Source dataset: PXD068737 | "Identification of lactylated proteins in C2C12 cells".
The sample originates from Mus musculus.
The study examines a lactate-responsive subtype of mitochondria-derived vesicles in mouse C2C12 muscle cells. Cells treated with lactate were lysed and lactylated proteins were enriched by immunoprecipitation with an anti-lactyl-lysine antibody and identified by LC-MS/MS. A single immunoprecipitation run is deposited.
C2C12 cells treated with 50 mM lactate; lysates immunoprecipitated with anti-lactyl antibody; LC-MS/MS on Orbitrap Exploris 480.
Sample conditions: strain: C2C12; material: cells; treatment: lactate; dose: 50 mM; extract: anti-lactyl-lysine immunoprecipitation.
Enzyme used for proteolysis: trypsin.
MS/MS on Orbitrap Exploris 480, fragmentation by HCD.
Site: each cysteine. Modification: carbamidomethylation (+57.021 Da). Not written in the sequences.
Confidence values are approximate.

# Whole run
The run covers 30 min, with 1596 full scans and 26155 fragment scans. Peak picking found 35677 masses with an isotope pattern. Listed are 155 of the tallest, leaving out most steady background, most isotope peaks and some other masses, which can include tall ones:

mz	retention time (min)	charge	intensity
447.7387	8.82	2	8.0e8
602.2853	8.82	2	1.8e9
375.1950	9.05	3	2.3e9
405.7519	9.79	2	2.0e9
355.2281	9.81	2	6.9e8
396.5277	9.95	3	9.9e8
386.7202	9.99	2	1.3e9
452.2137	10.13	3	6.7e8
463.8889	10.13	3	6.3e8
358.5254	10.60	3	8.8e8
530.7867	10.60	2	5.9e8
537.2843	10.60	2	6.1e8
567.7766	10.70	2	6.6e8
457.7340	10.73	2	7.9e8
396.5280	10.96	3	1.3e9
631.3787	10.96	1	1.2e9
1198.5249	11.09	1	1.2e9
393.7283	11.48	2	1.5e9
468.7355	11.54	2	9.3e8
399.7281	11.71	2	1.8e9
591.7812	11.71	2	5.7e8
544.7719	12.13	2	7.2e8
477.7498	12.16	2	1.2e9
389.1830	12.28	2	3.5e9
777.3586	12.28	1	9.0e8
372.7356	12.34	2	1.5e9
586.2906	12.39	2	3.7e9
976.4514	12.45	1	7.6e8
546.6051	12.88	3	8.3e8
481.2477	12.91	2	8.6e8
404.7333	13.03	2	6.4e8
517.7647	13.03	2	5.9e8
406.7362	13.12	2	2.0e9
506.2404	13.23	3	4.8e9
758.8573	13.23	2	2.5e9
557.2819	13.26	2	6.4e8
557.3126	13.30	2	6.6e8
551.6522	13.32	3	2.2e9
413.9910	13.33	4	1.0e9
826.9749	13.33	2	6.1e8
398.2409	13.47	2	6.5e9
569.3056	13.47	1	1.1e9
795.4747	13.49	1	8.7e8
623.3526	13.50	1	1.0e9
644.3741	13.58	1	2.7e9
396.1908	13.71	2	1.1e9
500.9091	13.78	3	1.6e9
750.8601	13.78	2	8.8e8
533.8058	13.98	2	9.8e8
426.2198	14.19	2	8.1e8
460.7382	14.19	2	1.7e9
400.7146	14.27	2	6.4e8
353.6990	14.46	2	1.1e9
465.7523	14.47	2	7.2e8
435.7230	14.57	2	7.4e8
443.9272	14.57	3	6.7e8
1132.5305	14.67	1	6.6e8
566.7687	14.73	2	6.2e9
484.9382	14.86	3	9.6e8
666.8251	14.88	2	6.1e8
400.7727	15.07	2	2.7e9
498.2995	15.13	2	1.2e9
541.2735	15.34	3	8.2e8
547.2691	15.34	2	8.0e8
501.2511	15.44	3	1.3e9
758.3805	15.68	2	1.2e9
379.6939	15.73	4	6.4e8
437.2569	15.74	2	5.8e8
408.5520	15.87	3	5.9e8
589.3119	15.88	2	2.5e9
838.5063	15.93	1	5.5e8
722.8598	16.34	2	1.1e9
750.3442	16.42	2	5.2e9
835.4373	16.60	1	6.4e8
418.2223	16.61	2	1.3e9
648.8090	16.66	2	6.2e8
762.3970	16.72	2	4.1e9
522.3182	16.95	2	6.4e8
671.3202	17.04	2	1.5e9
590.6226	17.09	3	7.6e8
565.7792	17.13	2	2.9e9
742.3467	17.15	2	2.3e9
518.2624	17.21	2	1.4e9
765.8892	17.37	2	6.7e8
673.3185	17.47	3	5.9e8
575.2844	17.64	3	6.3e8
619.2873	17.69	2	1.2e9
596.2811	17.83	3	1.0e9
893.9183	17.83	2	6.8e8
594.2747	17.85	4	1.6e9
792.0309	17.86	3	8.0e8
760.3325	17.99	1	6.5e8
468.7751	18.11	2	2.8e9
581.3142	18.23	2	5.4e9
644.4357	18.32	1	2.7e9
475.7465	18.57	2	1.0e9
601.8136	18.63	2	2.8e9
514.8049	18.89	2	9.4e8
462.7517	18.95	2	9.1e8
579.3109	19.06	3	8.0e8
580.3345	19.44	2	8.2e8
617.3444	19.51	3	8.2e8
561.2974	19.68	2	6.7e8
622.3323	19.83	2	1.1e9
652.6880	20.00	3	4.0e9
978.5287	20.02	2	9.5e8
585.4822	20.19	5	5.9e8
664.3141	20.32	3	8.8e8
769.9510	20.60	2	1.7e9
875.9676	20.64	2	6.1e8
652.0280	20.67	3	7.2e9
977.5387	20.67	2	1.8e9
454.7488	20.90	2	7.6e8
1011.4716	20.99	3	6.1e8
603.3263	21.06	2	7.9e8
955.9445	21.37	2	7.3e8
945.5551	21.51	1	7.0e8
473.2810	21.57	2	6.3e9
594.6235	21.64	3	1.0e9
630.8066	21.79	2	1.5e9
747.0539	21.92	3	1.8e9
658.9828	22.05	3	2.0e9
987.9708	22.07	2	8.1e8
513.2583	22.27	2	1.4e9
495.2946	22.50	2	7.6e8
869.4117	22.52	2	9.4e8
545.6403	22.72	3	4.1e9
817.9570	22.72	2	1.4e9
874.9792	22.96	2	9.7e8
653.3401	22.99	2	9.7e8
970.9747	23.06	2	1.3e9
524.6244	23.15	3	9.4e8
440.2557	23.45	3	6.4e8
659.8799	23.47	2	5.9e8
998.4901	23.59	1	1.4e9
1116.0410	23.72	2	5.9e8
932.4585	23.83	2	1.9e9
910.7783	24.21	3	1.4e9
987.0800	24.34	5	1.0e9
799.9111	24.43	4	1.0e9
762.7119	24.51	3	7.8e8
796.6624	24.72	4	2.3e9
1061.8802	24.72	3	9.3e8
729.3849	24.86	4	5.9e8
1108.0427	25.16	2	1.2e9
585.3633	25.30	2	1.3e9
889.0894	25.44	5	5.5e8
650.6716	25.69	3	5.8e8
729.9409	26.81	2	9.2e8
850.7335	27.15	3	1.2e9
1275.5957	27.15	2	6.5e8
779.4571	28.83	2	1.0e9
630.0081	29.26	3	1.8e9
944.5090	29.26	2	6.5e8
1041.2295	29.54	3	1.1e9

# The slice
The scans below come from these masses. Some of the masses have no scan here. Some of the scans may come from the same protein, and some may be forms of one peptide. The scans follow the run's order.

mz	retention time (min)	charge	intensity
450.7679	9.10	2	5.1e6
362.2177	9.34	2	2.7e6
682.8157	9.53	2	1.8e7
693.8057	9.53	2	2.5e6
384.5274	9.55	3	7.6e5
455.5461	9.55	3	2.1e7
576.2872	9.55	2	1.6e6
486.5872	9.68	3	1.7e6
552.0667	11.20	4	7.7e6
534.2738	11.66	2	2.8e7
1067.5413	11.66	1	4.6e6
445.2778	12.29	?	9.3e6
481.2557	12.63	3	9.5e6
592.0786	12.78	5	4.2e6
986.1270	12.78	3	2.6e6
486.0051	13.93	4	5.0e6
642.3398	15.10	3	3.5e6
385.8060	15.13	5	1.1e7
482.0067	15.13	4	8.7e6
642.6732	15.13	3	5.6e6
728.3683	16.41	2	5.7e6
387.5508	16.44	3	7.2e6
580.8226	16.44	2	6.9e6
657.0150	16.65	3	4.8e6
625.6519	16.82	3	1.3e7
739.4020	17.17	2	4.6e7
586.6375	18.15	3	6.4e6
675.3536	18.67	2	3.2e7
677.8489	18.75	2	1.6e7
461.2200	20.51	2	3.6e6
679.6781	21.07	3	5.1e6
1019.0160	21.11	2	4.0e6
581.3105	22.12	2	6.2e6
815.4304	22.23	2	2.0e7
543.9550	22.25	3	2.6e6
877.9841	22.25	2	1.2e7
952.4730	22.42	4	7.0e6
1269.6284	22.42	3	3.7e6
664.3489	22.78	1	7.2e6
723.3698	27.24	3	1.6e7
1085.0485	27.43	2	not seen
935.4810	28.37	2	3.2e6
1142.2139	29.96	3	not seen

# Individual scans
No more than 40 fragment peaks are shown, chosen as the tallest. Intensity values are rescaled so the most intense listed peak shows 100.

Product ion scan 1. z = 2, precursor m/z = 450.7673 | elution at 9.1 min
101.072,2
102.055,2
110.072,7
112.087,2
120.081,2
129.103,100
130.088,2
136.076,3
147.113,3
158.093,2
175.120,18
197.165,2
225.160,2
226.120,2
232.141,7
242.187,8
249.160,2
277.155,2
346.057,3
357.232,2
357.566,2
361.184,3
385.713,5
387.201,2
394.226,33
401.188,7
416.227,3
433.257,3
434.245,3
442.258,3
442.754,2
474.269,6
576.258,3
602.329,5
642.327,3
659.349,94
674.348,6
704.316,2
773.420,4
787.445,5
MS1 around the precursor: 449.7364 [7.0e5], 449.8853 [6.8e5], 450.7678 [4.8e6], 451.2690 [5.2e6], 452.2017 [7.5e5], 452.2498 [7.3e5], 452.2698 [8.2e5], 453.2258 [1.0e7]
Assigned peaks: y1 = 175.120, y2 = 232.141, y3 = 361.184, y4 = 474.269, y5 = 602.329, y6 = 659.349, y7 = 787.445, y7^2 = 394.226, b2 = 242.187, y1-17 = 158.093, y6-17 = 642.327, y7-17^2 = 385.713, b2-17 = 225.160, p-17^2 = 442.258, immonium Q = 101.072, immonium E = 102.055, immonium R-17 = 112.087
Sequence: LKGQLEGR (almost certain)
Protein: Isoform 2 of Leucine-rich repeat flightless-interacting protein 1 (Lrrfip1, Q3UZ39-2) (or a close relative)

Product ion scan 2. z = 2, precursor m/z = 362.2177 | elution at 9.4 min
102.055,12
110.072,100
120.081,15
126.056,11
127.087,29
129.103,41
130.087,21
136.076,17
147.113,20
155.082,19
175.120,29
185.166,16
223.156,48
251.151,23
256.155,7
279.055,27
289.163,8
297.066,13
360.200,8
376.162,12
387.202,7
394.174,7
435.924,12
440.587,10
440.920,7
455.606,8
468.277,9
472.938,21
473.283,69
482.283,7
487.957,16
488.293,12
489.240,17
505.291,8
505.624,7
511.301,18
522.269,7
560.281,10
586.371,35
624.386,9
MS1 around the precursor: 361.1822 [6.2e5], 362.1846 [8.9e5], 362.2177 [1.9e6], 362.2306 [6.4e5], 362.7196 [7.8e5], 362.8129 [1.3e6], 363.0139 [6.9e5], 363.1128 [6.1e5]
Assigned peaks: y1 = 175.120, y3 = 289.163, y5 = 473.283, y6 = 586.371, b2 = 251.151, a2 = 223.156, immonium H = 110.072
Sequence: HLALGGR (highly likely)
Protein: WD repeat-containing protein 46 (Wdr46, Q9Z0H1)

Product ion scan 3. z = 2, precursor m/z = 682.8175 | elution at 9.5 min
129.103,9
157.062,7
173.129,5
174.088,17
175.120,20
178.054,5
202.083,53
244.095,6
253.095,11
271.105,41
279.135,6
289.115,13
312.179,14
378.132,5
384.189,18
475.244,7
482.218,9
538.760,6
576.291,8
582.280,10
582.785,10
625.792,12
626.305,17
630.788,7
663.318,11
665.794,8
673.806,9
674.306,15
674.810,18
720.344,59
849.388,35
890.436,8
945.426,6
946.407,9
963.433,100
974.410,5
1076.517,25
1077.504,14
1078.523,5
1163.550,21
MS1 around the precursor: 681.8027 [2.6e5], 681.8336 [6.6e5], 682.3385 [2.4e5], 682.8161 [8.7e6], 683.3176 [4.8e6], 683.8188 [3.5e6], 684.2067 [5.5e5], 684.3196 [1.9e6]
Assigned peaks: y1 = 175.120, y2 = 312.179, y3 = 475.244, y4 = 576.291, y5 = 663.318, y6 = 720.344, y7 = 849.388, y8 = 963.433, y8^2 = 482.218, y9 = 1076.517, y9^2 = 538.760, y10 = 1163.550, y10^2 = 582.280, y11^2 = 625.792, b2 = 202.083, b3 = 289.115, y8-18 = 945.426, y8-17 = 946.407, b3-18 = 271.105, b4-18 = 384.189, a2 = 174.088, p-18^2 = 673.806, p-17^2 = 674.306, internal NE = 244.095, y10^2+i = 582.785, p-17^2+i = 674.810
Sequence: NSSINEGSTYHR (almost certain)
Protein: Protein phosphatase 1 regulatory subunit 12A (Ppp1r12a, Q9DBR7)

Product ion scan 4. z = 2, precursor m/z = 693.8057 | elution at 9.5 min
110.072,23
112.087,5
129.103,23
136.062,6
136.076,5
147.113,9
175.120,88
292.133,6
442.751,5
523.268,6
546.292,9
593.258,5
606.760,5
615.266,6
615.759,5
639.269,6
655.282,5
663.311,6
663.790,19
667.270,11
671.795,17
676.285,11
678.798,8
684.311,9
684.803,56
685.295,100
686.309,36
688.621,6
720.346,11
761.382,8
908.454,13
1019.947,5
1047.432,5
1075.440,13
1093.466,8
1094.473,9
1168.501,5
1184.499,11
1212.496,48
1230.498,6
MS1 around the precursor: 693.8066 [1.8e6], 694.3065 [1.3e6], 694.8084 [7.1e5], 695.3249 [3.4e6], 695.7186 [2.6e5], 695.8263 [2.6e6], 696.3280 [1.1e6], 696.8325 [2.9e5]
Assigned peaks: nothing assigned
Sequence: unassigned

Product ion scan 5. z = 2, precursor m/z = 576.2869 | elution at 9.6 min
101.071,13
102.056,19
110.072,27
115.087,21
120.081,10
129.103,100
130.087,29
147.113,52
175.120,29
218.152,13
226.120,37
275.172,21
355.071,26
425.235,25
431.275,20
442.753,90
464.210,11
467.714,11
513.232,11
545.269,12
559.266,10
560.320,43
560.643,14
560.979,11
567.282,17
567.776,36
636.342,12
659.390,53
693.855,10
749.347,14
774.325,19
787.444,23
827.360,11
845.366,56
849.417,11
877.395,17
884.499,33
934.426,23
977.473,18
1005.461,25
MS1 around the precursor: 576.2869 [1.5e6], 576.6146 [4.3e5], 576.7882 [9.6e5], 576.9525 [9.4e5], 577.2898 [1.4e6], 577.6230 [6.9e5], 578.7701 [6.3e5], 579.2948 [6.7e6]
Assigned peaks: y1 = 147.113, y2 = 218.152, y3 = 275.172, b3 = 464.210, b6 = 749.347, b7 = 877.395, b8 = 934.426, b8^2 = 467.714, b9 = 1005.461, y1-18 = 129.103, y1-17 = 130.087, a9 = 977.473, p-18^2 = 567.282, p-17^2 = 567.776, immonium Q = 101.071, immonium F = 120.081
Sequence: RFCPSTQGAK (almost certain)
Protein: F-box only protein 30 (Fbxo30, Q8BJL1)

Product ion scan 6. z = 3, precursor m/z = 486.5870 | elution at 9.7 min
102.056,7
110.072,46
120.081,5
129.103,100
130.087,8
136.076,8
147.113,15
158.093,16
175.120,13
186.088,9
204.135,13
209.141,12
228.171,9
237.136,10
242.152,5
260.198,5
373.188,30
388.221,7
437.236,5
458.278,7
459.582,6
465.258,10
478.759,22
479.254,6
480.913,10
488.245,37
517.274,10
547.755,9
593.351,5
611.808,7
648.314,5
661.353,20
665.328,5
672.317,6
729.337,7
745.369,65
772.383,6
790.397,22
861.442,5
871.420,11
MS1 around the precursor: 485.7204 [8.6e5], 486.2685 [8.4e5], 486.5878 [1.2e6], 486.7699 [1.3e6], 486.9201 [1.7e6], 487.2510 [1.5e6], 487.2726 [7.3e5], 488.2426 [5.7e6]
Assigned peaks: y1 = 147.113, y2 = 204.135, y4 = 388.221, y6 = 672.317, y13^2 = 665.328, y1-18 = 129.103, y1-17 = 130.087, p-64^3 = 465.258, p-17^3 = 480.913, immonium E = 102.056, immonium H = 110.072
Sequence: KGEITGTVHM(ox)PSGK (highly likely)
Protein: Filamin-B (Flnb, Q80X90)

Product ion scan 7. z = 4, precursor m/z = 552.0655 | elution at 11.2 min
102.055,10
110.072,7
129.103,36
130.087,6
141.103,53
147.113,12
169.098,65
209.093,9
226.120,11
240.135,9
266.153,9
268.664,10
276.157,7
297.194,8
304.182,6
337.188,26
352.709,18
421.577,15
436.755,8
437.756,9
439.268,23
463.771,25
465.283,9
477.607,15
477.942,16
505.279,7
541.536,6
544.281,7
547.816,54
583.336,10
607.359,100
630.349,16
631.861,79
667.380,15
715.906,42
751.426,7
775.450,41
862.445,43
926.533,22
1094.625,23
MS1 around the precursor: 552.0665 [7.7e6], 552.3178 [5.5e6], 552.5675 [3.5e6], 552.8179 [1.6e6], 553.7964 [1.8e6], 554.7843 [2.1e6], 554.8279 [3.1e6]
Assigned peaks: y1 = 147.113, y2 = 276.157, y5 = 630.349, y8 = 926.533, y8^2 = 463.771, y10 = 1094.625, y10^2 = 547.816, y11^2 = 583.336, y12^2 = 631.861, y12^3 = 421.577, y13^2 = 667.380, y14^2 = 715.906, y14^3 = 477.607, y15^2 = 751.426, b3 = 297.194, b5 = 439.268, b6^2 = 268.664, b7 = 607.359, b7^2 = 304.182, b8^2 = 352.709, b9 = 775.450, b10^2 = 436.755, y1-18 = 129.103, y1-17 = 130.087, internal PA-28 = 141.103, internal PA = 169.098, internal PAA = 240.135, internal PAP = 266.153, internal APAP = 337.188, internal PAPAK = 465.283, internal PAPAPA = 505.279, immonium E = 102.055, y14^3+i = 477.942
Sequence: KPAAAPAPAPAPAPAPAKPKEEK (almost certain)
Protein: Myosin light chain 1/3, skeletal muscle isoform (Myl1, P05977)

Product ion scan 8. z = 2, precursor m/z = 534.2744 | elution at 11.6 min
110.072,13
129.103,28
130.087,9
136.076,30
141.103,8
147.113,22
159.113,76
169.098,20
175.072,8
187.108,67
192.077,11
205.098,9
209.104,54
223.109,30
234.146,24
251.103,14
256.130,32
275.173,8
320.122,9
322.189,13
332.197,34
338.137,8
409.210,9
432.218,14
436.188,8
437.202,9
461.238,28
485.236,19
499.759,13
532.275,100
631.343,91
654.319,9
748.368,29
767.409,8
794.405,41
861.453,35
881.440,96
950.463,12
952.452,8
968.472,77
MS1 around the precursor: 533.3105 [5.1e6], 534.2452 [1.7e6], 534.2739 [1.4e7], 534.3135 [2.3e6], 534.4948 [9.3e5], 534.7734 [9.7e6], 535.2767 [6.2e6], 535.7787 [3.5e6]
Assigned peaks: y1 = 147.113, y3 = 275.173, y4 = 332.197, y5 = 461.238, y6 = 532.275, y7 = 631.343, y8 = 794.405, y9 = 881.440, y10 = 968.472, b2 = 187.108, b4 = 437.202, y1-18 = 129.103, y1-17 = 130.087, y9-18^2 = 432.218, y10-18 = 950.463, b2-18 = 169.098, b3-18 = 256.130, a2 = 159.113, a4 = 409.210, internal SS = 175.072, internal SY-28 = 223.109, internal SY = 251.103, internal SSY-18 = 320.122, internal SSY = 338.137, immonium Y = 136.076
Sequence: VSSYVAEGGAK (almost certain)
Protein: Aldehyde dehydrogenase family 16 member A1 (Aldh16a1, Q571I9)

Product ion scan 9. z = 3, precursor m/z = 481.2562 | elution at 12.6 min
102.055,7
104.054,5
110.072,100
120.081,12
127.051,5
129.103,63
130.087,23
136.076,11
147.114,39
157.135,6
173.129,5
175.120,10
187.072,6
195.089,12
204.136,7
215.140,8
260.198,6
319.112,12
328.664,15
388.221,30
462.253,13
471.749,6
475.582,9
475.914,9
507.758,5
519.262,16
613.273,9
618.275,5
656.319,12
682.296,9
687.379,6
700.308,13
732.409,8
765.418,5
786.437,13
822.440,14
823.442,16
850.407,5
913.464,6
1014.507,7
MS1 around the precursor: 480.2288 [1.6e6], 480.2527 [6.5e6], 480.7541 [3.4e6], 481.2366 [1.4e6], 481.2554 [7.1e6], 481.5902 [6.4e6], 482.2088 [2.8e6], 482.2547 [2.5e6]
Against scan 6, the neutral mass is about 15.99 Da lighter. Shared peaks include scan 6's y1, y2 and y4. Shifted by that mass: scan 6's y6 to 656.319.
Assigned peaks: y1 = 147.114, y2 = 204.136, y4 = 388.221, y5 = 519.262, y6 = 656.319, y6^2 = 328.664, y9 = 913.464, y10 = 1014.507, y10^2 = 507.758, b8 = 786.437, b9^2 = 462.253, y1-18 = 129.103, y1-17 = 130.087, p-17^3 = 475.582, internal GE = 187.072, internal IT = 215.140, immonium E = 102.055, immonium M = 104.054, immonium H = 110.072, p-17^3+i = 475.914
Sequence: KGEITGTVHMPSGK (almost certain)
Protein: Filamin-B (Flnb, Q80X90)

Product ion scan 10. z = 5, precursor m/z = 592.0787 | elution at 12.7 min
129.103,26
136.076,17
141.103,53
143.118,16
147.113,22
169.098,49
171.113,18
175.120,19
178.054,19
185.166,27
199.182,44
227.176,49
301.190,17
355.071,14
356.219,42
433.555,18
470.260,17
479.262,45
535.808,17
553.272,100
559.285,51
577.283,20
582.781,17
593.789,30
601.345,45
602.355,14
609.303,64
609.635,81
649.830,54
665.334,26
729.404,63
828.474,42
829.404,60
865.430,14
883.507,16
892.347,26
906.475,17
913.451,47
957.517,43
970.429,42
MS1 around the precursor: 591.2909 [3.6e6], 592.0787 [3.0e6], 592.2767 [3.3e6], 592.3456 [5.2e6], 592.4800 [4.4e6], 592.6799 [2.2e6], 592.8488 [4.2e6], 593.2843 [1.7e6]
Assigned peaks: y1 = 175.120, y11^2 = 649.830, y11^3 = 433.555, y14^2 = 829.404, y14^3 = 553.272, y16^2 = 913.451, y16^3 = 609.303, y18^3 = 665.334, b2 = 171.113, b10 = 892.347, a2 = 143.118, y16^3+i = 609.635
Sequence: VASASGGSCDAPAPAPFN(deam)HRPGSHLDSHR (highly likely)
Protein: a variant or close relative of Drebrin (Dbn1, Q9QXS6)

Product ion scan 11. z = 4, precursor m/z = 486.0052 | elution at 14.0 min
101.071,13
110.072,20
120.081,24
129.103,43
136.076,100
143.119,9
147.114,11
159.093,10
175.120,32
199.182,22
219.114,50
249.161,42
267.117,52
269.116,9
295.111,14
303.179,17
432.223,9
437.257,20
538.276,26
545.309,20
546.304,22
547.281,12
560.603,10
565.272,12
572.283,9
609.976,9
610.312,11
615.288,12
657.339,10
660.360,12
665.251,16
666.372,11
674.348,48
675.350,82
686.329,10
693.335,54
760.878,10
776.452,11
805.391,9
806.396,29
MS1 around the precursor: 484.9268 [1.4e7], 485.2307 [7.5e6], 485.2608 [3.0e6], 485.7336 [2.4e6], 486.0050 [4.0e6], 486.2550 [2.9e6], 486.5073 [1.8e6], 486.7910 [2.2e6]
Assigned peaks: y1 = 175.120, y4 = 538.276, y5 = 666.372, y12^2 = 760.878, y14^3 = 572.283, y15^3 = 609.976, a2 = 199.182, immonium H = 110.072, immonium W = 159.093, y15^3+i = 610.312
Sequence: LLGHHVN(deam)GM(ox)WLKPEHR (about even)
Protein: Aldehyde dehydrogenase family 16 member A1 (Aldh16a1, Q571I9), if the peptide is right

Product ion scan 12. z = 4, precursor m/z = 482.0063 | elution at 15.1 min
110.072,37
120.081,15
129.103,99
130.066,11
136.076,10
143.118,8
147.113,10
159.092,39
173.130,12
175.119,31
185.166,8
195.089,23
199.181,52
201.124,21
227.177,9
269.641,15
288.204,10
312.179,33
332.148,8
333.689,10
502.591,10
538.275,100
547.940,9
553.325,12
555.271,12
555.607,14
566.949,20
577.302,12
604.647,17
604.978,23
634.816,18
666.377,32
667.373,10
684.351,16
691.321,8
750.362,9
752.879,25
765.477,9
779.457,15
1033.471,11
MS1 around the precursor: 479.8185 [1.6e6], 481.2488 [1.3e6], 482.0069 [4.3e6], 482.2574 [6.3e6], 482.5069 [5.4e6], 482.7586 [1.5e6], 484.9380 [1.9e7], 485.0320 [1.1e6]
Assigned peaks: y1 = 175.119, y2 = 312.179, y4 = 538.275, y4^2 = 269.641, y5 = 666.377, y5^2 = 333.689, y6 = 779.457, y9^2 = 577.302, y10^2 = 634.816, y11^2 = 684.351, y12^2 = 752.879, y13^3 = 547.940, y14^3 = 566.949, y15^3 = 604.647, b2 = 227.177, a2 = 199.181, internal GH = 195.089, internal GHH = 332.148, immonium H = 110.072, immonium W = 159.092, y15^3+i = 604.978
Sequence: LLGHHVN(deam)GMWLKPEHR (almost certain)
Protein: Aldehyde dehydrogenase family 16 member A1 (Aldh16a1, Q571I9)

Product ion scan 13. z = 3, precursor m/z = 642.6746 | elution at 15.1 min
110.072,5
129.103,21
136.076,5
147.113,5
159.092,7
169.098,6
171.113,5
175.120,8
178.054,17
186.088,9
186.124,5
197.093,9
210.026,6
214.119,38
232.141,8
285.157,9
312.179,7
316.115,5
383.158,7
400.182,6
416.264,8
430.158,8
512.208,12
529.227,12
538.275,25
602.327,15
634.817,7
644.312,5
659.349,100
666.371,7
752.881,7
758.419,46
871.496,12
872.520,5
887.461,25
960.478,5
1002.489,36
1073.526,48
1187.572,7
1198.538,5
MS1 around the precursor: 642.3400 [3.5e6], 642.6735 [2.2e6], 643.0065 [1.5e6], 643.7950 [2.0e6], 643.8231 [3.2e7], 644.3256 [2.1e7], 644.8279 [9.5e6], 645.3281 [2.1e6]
Assigned peaks: y1 = 175.120, y2 = 312.179, y4 = 538.275, y5 = 666.371, y10^2 = 634.817, y12^2 = 752.881, b9 = 960.478, immonium H = 110.072, immonium W = 159.092
Sequence: LLGHHVN(deam)GMWLKPEHR via the M+1 peak (more likely than not)
Protein: Aldehyde dehydrogenase family 16 member A1 (Aldh16a1, Q571I9), if the peptide is right

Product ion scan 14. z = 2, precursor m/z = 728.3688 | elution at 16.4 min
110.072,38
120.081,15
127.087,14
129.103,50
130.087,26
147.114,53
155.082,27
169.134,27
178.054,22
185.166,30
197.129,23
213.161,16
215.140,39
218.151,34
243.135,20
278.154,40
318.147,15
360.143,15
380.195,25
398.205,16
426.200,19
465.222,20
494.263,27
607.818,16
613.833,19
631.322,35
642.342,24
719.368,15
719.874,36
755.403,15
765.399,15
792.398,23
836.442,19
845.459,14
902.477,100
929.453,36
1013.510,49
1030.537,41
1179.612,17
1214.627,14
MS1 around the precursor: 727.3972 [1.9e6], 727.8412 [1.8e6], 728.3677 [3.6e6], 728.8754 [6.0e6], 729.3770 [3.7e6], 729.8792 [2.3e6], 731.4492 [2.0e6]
Assigned peaks: y1 = 147.114, y4 = 494.263, y5 = 631.322, y1-18 = 129.103, y1-17 = 130.087, y10-18 = 1179.612, p-18^2 = 719.368, immonium H = 110.072, immonium F = 120.081
Sequence: EEAERPLHFAEK (less likely); or TEELEVSN(deam)GHLVK (less likely)
The evidence is split between these peptides.

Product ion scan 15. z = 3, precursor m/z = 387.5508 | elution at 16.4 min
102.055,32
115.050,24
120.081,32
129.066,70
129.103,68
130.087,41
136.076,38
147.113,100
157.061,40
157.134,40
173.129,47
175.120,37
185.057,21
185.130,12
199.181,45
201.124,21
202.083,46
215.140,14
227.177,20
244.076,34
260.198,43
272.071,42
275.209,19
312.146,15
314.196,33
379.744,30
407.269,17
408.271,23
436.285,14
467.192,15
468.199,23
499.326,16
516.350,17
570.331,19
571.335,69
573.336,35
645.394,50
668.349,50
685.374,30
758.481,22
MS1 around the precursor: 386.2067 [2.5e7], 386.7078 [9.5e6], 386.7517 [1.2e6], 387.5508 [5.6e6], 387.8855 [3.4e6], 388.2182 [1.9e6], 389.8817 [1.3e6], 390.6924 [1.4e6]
Assigned peaks: y1 = 147.113, y2 = 275.209, y4 = 516.350, y5 = 645.394, y6 = 758.481, y6^2 = 379.744, y7^2 = 436.285, y1-18 = 129.103, y1-17 = 130.087, y4-17 = 499.326, y5-18^2 = 314.196, b2-18 = 272.071, a1 = 102.055
Sequence: ECLLEQIKK (almost certain)
Protein: Isoform 2 of Leucine-rich repeat flightless-interacting protein 1 (Lrrfip1, Q3UZ39-2) (or a close relative)

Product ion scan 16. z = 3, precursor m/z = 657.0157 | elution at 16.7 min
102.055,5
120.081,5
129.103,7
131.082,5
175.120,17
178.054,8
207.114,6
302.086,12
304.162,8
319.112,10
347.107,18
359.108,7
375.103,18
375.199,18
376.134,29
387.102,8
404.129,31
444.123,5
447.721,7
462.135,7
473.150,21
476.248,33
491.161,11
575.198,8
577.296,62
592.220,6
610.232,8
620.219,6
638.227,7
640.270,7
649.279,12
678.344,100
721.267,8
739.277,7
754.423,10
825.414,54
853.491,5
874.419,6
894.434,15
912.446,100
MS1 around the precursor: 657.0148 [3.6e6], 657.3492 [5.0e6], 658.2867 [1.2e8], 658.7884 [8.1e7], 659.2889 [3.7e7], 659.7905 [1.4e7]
Assigned peaks: y7 = 754.423, y8 = 853.491, b8 = 874.419, y1-18 = 129.103, a2 = 131.082, immonium E = 102.055
Sequence: SALDKTEELEVSNGHLVK (about even)
Protein: Isoform 2 of Leucine-rich repeat flightless-interacting protein 1 (Lrrfip1, Q3UZ39-2) (or a close relative), if the peptide is right

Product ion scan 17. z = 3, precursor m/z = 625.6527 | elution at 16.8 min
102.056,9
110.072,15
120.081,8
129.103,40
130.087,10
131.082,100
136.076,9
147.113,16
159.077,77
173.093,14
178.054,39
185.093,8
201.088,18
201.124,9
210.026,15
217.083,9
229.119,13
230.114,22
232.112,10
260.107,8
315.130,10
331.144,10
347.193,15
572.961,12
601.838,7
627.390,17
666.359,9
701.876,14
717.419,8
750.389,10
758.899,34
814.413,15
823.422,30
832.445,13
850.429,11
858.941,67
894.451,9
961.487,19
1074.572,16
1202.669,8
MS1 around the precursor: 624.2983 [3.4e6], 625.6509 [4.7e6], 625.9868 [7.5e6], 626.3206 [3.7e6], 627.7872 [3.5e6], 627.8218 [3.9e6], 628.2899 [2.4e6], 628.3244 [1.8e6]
Assigned peaks: y1 = 147.113, y3 = 347.193, y6 = 717.419, y7 = 832.445, y8 = 961.487, y9 = 1074.572, y10 = 1202.669, y10^2 = 601.838, y11^2 = 666.359, y12^2 = 701.876, y13^2 = 758.899, y14^2 = 823.422, y15^2 = 858.941, y15^3 = 572.961, y16^2 = 894.451, b2 = 159.077, b3 = 230.114, y1-18 = 129.103, y1-17 = 130.087, y13-17^2 = 750.389, y14-18^2 = 814.413, y15-17^2 = 850.429, a2 = 131.082, internal AE-28 = 173.093, internal AE = 201.088, internal AEN = 315.130, immonium E = 102.056
Sequence: SAAENAEKIEDELKAEK (almost certain)
Protein: Isoform 2 of Leucine-rich repeat flightless-interacting protein 1 (Lrrfip1, Q3UZ39-2) (or a close relative)

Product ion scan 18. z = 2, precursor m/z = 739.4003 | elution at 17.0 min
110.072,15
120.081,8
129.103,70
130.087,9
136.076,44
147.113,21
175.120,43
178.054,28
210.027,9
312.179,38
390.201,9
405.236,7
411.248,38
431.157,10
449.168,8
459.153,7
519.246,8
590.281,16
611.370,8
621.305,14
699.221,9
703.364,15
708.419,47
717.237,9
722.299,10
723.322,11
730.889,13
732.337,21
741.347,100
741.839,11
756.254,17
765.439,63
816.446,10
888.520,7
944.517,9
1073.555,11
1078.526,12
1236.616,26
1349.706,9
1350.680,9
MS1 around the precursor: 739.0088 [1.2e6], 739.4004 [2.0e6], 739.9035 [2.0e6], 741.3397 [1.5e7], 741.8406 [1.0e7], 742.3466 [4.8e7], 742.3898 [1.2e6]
Assigned peaks: y1 = 147.113, y3 = 390.201, y4 = 519.246, y5 = 590.281, y6 = 703.364, y7 = 816.446, y8 = 944.517, y9 = 1073.555, y10 = 1236.616, y11 = 1349.706, b7 = 888.520, y1-18 = 129.103, y1-17 = 130.087, p-17^2 = 730.889, immonium Y = 136.076
Sequence: KLYEQILAENEK (almost certain)
Protein: Protein phosphatase 1 regulatory subunit 12A (Ppp1r12a, Q9DBR7)

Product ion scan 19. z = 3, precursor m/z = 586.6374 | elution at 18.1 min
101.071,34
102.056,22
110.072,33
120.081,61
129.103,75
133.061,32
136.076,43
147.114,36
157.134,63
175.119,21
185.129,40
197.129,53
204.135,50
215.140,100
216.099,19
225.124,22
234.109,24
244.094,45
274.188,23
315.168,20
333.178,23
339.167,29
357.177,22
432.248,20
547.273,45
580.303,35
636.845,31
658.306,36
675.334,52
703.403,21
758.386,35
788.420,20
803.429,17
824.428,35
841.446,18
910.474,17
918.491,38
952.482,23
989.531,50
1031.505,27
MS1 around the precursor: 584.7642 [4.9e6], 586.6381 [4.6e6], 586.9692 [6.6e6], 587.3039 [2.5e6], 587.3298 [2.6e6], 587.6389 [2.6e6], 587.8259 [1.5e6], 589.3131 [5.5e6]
Assigned peaks: y1 = 147.114, y2 = 204.135, y3 = 333.178, y4 = 432.248, y5 = 547.273, y6 = 675.334, y7 = 788.420, y9 = 1031.505, y10^2 = 580.303, y11^2 = 636.845, y13^2 = 758.386, b3 = 357.177, y1-18 = 129.103, y3-18 = 315.168, y6-17 = 658.306, b2-18 = 225.124, b3-18 = 339.167, b8-18 = 952.482, a1 = 102.056, a2 = 215.140, internal NE-28 = 216.099, internal NE = 244.094, immonium Q = 101.071
Sequence: ELNELKDQIQDVEGK (almost certain)
Protein: Isoform 2 of Leucine-rich repeat flightless-interacting protein 1 (Lrrfip1, Q3UZ39-2) (or a close relative)

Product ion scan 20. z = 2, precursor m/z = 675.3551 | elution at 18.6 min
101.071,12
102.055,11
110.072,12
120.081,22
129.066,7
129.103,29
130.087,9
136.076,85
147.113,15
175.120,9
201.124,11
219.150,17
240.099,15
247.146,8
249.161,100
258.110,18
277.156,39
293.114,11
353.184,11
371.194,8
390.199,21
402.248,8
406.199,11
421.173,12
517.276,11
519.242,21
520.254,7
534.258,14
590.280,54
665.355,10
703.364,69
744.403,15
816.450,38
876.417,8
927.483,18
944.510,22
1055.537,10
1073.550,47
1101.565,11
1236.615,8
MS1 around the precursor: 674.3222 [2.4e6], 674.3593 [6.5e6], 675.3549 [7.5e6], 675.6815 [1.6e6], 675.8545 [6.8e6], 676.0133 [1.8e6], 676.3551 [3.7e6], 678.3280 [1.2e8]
Against scan 18, this peptide measures about 128.09 Da lighter. Shared peaks include scan 18's y3, y4, y5, y6, y7, y8, y9 and y10.
Assigned peaks: y1 = 147.113, y3 = 390.199, y4 = 519.242, y5 = 590.280, y6 = 703.364, y7 = 816.450, y8 = 944.510, y9 = 1073.550, y10 = 1236.615, b2 = 277.156, b3 = 406.199, b4 = 534.258, y1-18 = 129.103, y1-17 = 130.087, y8-17 = 927.483, y9-18 = 1055.537, a2 = 249.161, internal EQ-18 = 240.099, internal EQ = 258.110, internal YE = 293.114, internal EQI-18 = 353.184, internal EQI = 371.194, internal YEQ = 421.173, immonium Q = 101.071, immonium E = 102.055, immonium Y = 136.076
Sequence: LYEQILAENEK (almost certain)
Protein: Protein phosphatase 1 regulatory subunit 12A (Ppp1r12a, Q9DBR7)

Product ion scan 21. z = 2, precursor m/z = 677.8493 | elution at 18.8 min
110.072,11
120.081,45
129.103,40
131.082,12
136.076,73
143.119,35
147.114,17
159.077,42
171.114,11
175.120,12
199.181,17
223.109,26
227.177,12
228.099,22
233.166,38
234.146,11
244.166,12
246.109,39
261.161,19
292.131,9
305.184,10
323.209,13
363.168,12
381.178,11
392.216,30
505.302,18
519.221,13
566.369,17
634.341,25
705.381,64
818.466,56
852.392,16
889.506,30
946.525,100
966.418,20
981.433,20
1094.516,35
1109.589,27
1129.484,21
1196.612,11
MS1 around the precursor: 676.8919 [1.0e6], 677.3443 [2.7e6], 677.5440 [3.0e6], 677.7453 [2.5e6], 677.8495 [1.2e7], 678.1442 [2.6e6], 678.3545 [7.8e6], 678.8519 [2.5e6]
Assigned peaks: y1 = 147.114, y2 = 234.146, y3 = 305.184, y4 = 392.216, y5 = 505.302, y6 = 634.341, y7 = 705.381, y8 = 818.466, y9 = 889.506, y10 = 946.525, y11 = 1109.589, y12 = 1196.612, b2 = 159.077, b3 = 246.109, y1-18 = 129.103, b3-18 = 228.099, b6-18 = 519.221, a2 = 131.082, internal YGA = 292.131, immonium Y = 136.076
Sequence: TGSYGALAEISASK (almost certain)
Protein: Protein phosphatase 1 regulatory subunit 12A (Ppp1r12a, Q9DBR7)

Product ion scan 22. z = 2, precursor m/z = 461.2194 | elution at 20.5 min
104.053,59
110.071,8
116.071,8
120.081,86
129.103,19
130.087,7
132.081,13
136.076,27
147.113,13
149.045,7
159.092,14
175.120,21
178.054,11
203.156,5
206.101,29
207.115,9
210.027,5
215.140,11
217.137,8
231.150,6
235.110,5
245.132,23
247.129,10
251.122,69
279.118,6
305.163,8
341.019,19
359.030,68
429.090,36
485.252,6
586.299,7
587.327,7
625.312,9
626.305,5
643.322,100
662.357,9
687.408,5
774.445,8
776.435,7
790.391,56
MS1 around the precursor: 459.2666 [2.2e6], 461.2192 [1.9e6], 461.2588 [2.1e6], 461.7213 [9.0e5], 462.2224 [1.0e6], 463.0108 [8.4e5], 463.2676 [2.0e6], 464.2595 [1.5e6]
Assigned peaks: y1 = 175.120, y3 = 485.252, y4 = 586.299, y5 = 643.322, y6 = 790.391, b2 = 279.118, y2-17 = 305.163, y5-18 = 625.312, a2 = 251.122, immonium M = 104.053, immonium F = 120.081, immonium Y = 136.076
Sequence: MFGTYFR (almost certain)
Protein: Dedicator of cytokinesis protein 7 (Dock7, Q8R1A4) (or a close relative)

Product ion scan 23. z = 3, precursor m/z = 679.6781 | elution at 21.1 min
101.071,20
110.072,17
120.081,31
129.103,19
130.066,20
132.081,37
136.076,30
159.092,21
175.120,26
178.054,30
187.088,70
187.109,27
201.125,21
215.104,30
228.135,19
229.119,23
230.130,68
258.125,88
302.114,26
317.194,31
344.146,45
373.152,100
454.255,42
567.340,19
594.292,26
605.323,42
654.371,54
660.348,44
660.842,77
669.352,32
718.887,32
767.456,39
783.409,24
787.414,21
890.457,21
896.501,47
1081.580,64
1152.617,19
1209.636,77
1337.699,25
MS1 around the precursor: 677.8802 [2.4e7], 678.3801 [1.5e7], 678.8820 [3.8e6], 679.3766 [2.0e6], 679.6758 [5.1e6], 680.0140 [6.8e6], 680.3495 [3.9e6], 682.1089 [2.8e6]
Assigned peaks: y1 = 175.120, y3 = 317.194, y4 = 454.255, y5 = 567.340, y6 = 654.371, y7 = 767.456, y8 = 896.501, y10 = 1081.580, y11 = 1152.617, y12 = 1209.636, y12^2 = 605.323, y13 = 1337.699, y13^2 = 669.352, y14^2 = 718.887, y15^2 = 783.409, y17^2 = 890.457, b2 = 258.125, b3 = 373.152, y13-18^2 = 660.348, y13-17^2 = 660.842, a2 = 230.130, internal DV-28 = 187.109, internal LS = 201.125, internal DV = 215.104, internal VQ = 228.135, internal VE = 229.119, internal WD = 302.114, internal DVE = 344.146, immonium Q = 101.071, immonium H = 110.072, immonium W = 159.092
Sequence: AWDVEVQGAGQELSLHAAR (almost certain)
Protein: Aldehyde dehydrogenase family 16 member A1 (Aldh16a1, Q571I9)

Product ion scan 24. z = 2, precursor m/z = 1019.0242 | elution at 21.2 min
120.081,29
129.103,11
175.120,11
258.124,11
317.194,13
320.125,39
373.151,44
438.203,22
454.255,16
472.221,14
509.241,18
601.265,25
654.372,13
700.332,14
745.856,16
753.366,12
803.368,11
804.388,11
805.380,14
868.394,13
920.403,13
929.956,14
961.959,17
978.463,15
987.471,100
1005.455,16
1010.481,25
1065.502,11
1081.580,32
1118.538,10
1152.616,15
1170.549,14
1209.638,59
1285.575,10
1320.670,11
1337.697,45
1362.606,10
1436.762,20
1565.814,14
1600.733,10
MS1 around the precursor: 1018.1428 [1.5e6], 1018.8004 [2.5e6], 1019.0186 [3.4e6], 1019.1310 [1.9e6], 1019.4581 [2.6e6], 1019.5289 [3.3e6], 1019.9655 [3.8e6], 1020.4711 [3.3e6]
Same neutral mass as scan 23, in a different charge state and at about the same time. Shared peaks include that scan's y1, y3, y4, y6, y10, y11, y12 and y13.
Assigned peaks: y1 = 175.120, y3 = 317.194, y4 = 454.255, y6 = 654.372, y10 = 1081.580, y11 = 1152.616, y12 = 1209.638, y13 = 1337.697, y14 = 1436.762, y15 = 1565.814, b2 = 258.124, b3 = 373.151, b4 = 472.221, b5 = 601.265, b6 = 700.332, y13-17 = 1320.670, b8-17 = 868.394
Sequence: AWDVEVQGAGQELSLHAAR (highly likely)
Protein: Aldehyde dehydrogenase family 16 member A1 (Aldh16a1, Q571I9)

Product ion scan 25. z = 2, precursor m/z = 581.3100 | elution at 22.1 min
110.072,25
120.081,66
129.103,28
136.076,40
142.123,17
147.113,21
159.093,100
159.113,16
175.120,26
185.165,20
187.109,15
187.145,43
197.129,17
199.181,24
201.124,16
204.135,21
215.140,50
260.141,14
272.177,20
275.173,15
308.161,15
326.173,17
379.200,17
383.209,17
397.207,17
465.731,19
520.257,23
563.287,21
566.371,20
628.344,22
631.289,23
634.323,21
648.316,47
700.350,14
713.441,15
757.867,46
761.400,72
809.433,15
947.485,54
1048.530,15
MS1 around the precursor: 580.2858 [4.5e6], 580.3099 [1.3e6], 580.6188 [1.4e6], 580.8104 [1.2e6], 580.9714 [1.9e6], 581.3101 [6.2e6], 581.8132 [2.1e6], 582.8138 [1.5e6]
Assigned peaks: y1 = 147.113, y2 = 204.135, y3 = 275.173, y5 = 520.257, y6 = 648.316, y7 = 761.400, y8 = 947.485, y9 = 1048.530, b2 = 215.140, y1-18 = 129.103, y2-17 = 187.109, y6-17 = 631.289, y8-17^2 = 465.731, b2-18 = 197.129, b3-18 = 383.209, a2 = 187.145, immonium W = 159.093
Sequence: LTWLQNMAGK (almost certain)
Protein: Dedicator of cytokinesis protein 7 (Dock7, Q8R1A4) (or a close relative)

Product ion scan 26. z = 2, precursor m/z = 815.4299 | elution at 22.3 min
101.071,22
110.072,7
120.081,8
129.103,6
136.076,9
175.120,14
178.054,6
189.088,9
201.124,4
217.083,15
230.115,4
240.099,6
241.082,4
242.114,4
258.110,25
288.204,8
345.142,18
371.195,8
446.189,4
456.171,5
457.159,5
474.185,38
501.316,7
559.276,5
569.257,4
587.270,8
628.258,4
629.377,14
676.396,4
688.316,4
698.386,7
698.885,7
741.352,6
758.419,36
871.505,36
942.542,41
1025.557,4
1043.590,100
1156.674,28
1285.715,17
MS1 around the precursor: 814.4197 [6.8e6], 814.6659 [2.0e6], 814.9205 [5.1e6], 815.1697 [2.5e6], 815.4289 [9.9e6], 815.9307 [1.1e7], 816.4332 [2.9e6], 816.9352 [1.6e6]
Assigned peaks: y1 = 175.120, y2 = 288.204, y4 = 501.316, y5 = 629.377, y6 = 758.419, y7 = 871.505, y8 = 942.542, y9 = 1043.590, y10 = 1156.674, y11 = 1285.715, b2 = 217.083, b3 = 345.142, b4 = 474.185, b5 = 587.270, b6 = 688.316, y12-18^2 = 698.386, b4-18 = 456.171, b4-17 = 457.159, b5-18 = 569.257, b7-18 = 741.352, a2 = 189.088, a4 = 446.189, a5 = 559.276, internal EQ-28 = 230.115, internal EQ-18 = 240.099, internal EQ = 258.110, internal QEI = 371.195, immonium Q = 101.071, y12-18^2+i = 698.885
Sequence: SEQEITALEQNVIR (almost certain)
Protein: Isoform 2 of Leucine-rich repeat flightless-interacting protein 1 (Lrrfip1, Q3UZ39-2) (or a close relative)

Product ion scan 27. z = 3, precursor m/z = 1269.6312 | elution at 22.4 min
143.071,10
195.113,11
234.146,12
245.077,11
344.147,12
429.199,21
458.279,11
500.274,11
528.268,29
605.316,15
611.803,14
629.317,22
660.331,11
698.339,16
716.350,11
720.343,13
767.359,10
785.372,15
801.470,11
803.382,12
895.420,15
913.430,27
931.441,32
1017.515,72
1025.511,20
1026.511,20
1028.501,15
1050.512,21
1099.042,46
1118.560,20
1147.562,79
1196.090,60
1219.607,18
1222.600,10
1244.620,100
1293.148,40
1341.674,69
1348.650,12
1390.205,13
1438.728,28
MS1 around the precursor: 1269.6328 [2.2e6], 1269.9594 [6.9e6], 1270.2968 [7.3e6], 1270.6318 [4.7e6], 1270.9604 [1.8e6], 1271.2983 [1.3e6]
Assigned peaks: y2 = 234.146, y5 = 605.316, y6 = 720.343, y9 = 1017.515, y10 = 1118.560, y11 = 1219.607, y12 = 1348.650, y19^2 = 1050.512, y20^2 = 1099.042, y21^2 = 1147.562, y22^2 = 1196.090, y23^2 = 1244.620, y24^2 = 1293.148, y25^2 = 1341.674, y26^2 = 1390.205, y27^2 = 1438.728, b4 = 429.199, b5 = 528.268, b6 = 629.317, b7 = 716.350, b8 = 803.382, b9 = 931.441, b10 = 1028.501, b12 = 1222.600, b7-18 = 698.339, b8-18 = 785.372, b9-18 = 913.430, a5 = 500.274, internal PP = 195.113, internal DE = 245.077, internal DEV = 344.147
Sequence: ALDEVTSSQPPPPPPPPPPTQEAQETTPSLDEELSK (almost certain)
Protein: Drebrin (Dbn1, Q9QXS6)

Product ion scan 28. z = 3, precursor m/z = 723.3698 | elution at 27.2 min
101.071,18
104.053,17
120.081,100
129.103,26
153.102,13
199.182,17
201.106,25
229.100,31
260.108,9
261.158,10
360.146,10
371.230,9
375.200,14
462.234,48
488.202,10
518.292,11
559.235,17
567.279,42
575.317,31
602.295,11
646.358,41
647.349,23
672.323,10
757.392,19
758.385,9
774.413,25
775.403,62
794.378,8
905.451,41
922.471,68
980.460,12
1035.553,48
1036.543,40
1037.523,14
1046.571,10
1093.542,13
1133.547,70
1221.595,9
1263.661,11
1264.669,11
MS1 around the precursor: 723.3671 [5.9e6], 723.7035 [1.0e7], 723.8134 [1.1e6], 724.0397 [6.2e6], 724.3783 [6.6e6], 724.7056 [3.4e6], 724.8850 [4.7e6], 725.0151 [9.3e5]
Assigned peaks: y2 = 261.158, y3 = 375.200, y4 = 462.234, y5 = 575.317, y6 = 646.358, y7 = 774.413, y8 = 905.451, y10 = 1133.547, y10^2 = 567.279, b3 = 371.230, b5 = 647.349, b6 = 775.403, b7 = 922.471, b8 = 1035.553, b10 = 1263.661, y1-18 = 129.103, b6-18 = 757.392, b6-17 = 758.385, internal PM-28 = 201.106, internal PM = 229.100, internal MQ = 260.108, internal PMMQ = 488.202, internal PMMQAI = 672.323, immonium Q = 101.071, immonium M = 104.053, immonium F = 120.081, b10+i = 1264.669
Sequence: KIEFEQFLPMMQAISNNK (almost certain)
Protein: Myosin light chain 1/3, skeletal muscle isoform (Myl1, P05977)

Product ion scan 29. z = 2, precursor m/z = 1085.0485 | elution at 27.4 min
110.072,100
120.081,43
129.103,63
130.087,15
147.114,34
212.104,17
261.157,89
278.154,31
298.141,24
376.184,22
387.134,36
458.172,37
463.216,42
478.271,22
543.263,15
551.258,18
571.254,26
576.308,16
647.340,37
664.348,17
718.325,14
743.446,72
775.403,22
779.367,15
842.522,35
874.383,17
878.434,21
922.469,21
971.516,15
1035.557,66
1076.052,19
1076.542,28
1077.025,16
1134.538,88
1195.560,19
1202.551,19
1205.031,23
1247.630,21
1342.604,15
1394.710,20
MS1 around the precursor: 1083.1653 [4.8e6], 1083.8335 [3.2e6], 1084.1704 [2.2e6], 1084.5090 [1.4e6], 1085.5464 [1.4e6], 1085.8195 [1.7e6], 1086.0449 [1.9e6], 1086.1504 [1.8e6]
Compared with scan 28, this peptide measures about 0.99 Da heavier. Shared peaks include scan 28's b5, b6, b7, b8 and y2. Shifted by that mass: scan 28's y5 to 576.308, y10 to 1134.538.
Assigned peaks: y1 = 147.114, y2 = 261.157, y3 = 376.184, y4 = 463.216, y5 = 576.308, y10 = 1134.538, y11 = 1247.630, b5 = 647.340, b6 = 775.403, b7 = 922.469, b8 = 1035.557, b11 = 1394.710, y1-18 = 129.103, y1-17 = 130.087, p-18^2 = 1076.052, p-17^2 = 1076.542, immonium F = 120.081
Sequence: KIEFEQFLPMMQAISN(deam)NK (highly likely); or KIEFEQFLPMMQAISNN(deam)K (less likely)
Localization is not certain.
Protein: Myosin light chain 1/3, skeletal muscle isoform (Myl1, P05977)

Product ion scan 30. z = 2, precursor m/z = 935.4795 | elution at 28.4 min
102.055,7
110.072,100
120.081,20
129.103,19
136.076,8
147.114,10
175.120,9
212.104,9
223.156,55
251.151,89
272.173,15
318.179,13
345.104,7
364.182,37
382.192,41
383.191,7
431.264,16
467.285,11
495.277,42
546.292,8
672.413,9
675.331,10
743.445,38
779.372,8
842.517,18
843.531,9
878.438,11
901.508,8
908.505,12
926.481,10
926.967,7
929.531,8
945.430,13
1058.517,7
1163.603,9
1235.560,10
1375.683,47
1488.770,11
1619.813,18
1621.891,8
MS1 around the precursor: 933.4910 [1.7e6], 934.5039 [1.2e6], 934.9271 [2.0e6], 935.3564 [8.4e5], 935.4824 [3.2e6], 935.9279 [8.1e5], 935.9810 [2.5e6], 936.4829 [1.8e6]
Assigned peaks: y1 = 147.114, y3 = 318.179, y4 = 431.264, y5 = 546.292, y6 = 675.331, y8 = 901.508, y10 = 1163.603, y12 = 1375.683, y13 = 1488.770, y14 = 1619.813, b2 = 251.151, b3 = 382.192, b4 = 495.277, y1-18 = 129.103, b3-18 = 364.182, a2 = 223.156, a4 = 467.285, p-18^2 = 926.481, p-17^2 = 926.967, immonium E = 102.055, immonium H = 110.072, immonium F = 120.081
Sequence: HLMLPDFDLLEDIGNK (almost certain)
Protein: X-ray repair cross-complementing protein 5 (Xrcc5, P27641)

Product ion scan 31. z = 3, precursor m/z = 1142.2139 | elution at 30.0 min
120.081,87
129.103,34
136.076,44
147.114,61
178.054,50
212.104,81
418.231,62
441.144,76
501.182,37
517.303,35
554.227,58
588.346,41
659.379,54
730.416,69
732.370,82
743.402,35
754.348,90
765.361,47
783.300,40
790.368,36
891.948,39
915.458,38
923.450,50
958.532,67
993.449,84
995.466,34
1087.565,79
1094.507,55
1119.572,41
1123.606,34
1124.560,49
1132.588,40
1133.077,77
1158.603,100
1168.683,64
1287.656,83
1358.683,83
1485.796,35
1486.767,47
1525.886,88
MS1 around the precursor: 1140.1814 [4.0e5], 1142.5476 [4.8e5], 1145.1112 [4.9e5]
Assigned peaks: y1 = 147.114, y4 = 418.231, y5 = 517.303, y6 = 588.346, y7 = 659.379, y8 = 730.416, y10 = 958.532, y11 = 1087.565, y12 = 1158.603, y13 = 1287.656, y14 = 1358.683, y15 = 1486.767, b2 = 212.104, b7 = 783.300, b9 = 993.449, b10 = 1094.507, y1-18 = 129.103, y18-17^2 = 915.458, internal PCQD = 501.182
Sequence: NPAPCQDPITGENLASCLQAEAEDIAAAVEAAK (almost certain)
Protein: Aldehyde dehydrogenase family 16 member A1 (Aldh16a1, Q571I9)

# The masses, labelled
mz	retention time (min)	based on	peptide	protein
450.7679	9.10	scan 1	LKGQLEGR	Lrrfip1 (or a close relative)
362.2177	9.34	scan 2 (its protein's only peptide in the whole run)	HLALGGR	Wdr46 (rests on one peptide)
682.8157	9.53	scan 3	NSSINEGSTYHR	Ppp1r12a
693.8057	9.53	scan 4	unknown	-
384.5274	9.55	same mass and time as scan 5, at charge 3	RFCPSTQGAK	Fbxo30
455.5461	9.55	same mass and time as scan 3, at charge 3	NSSINEGSTYHR	Ppp1r12a
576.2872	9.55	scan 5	RFCPSTQGAK	Fbxo30
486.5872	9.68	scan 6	KGEITGTVHM(ox)PSGK	Flnb
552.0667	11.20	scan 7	KPAAAPAPAPAPAPAPAKPKEEK	Myl1
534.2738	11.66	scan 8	VSSYVAEGGAK	Aldh16a1
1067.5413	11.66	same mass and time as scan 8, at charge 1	VSSYVAEGGAK	Aldh16a1
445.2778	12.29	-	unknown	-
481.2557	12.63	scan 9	KGEITGTVHMPSGK	Flnb
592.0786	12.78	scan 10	VASASGGSCDAPAPAPFN(deam)HRPGSHLDSHR	a variant or close relative of Dbn1
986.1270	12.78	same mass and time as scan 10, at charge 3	VASASGGSCDAPAPAPFN(deam)HRPGSHLDSHR	a variant or close relative of Dbn1
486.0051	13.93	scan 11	LLGHHVN(deam)GM(ox)WLKPEHR (uncertain)	Aldh16a1, if the peptide is right
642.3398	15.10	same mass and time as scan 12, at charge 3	LLGHHVN(deam)GMWLKPEHR	Aldh16a1
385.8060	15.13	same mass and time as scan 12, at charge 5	LLGHHVN(deam)GMWLKPEHR	Aldh16a1
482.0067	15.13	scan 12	LLGHHVN(deam)GMWLKPEHR	Aldh16a1
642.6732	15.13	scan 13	LLGHHVN(deam)GMWLKPEHR via the M+1 peak (uncertain)	Aldh16a1, if the peptide is right
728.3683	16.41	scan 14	EEAERPLHFAEK (only a guess)	-
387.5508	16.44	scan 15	ECLLEQIKK	Lrrfip1 (or a close relative)
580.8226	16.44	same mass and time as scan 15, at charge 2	ECLLEQIKK	Lrrfip1 (or a close relative)
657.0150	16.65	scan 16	SALDKTEELEVSNGHLVK (uncertain)	Lrrfip1 (or a close relative), if the peptide is right
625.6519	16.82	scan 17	SAAENAEKIEDELKAEK	Lrrfip1 (or a close relative)
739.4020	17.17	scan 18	KLYEQILAENEK	Ppp1r12a
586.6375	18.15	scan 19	ELNELKDQIQDVEGK	Lrrfip1 (or a close relative)
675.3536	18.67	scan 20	LYEQILAENEK	Ppp1r12a
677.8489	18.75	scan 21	TGSYGALAEISASK	Ppp1r12a
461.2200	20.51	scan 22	MFGTYFR	Dock7 (or a close relative)
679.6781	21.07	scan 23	AWDVEVQGAGQELSLHAAR	Aldh16a1
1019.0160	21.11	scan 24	AWDVEVQGAGQELSLHAAR	Aldh16a1
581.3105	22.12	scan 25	LTWLQNMAGK	Dock7 (or a close relative)
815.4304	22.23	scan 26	SEQEITALEQNVIR	Lrrfip1 (or a close relative)
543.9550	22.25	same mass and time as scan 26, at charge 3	SEQEITALEQNVIR	Lrrfip1 (or a close relative)
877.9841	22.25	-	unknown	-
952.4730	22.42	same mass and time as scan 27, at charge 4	ALDEVTSSQPPPPPPPPPPTQEAQETTPSLDEELSK	Dbn1
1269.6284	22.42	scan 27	ALDEVTSSQPPPPPPPPPPTQEAQETTPSLDEELSK	Dbn1
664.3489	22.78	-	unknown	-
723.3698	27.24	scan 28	KIEFEQFLPMMQAISNNK	Myl1
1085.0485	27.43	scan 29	KIEFEQFLPMMQAISN(deam)NK (site uncertain)	Myl1
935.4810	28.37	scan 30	HLMLPDFDLLEDIGNK	Xrcc5
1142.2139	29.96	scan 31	NPAPCQDPITGENLASCLQAEAEDIAAAVEAAK	Aldh16a1

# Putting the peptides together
- Scans 1, 15, 17, 19 and 26: 5 peptides of Isoform 2 of Leucine-rich repeat flightless-interacting protein 1 (Lrrfip1, Q3UZ39-2). These scans cover residues 254-268, 486-502, 547-560 and 570-586 of its 628 residues. Each could also come from a close relative. Scan 16 may belong here too.
- Scans 3, 18, 20 and 21: 4 peptides of Protein phosphatase 1 regulatory subunit 12A (Ppp1r12a, Q9DBR7). These scans cover residues 443-456, 540-551 and 933-944 of its 1029 residues.
- Scans 7, 28 and 29: 2 peptides of Myosin light chain 1/3, skeletal muscle isoform (Myl1, P05977). These scans cover residues 9-31 and 101-118 of its 188 residues.
- Scans 8, 12, 23, 24 and 31: 4 peptides of Aldehyde dehydrogenase family 16 member A1 (Aldh16a1, Q571I9). These scans cover residues 39-87, 554-564 and 774-792 of its 802 residues. Scans 11 and 13 may belong here too.
- Scans 10 and 27: 2 peptides of Drebrin (Dbn1, Q9QXS6) or of its close relatives.
- Scans 22 and 25: 2 peptides of Dedicator of cytokinesis protein 7 (Dock7, Q8R1A4). These scans cover residues 1678-1687 and 1828-1834 of its 2130 residues. Each could also come from a close relative.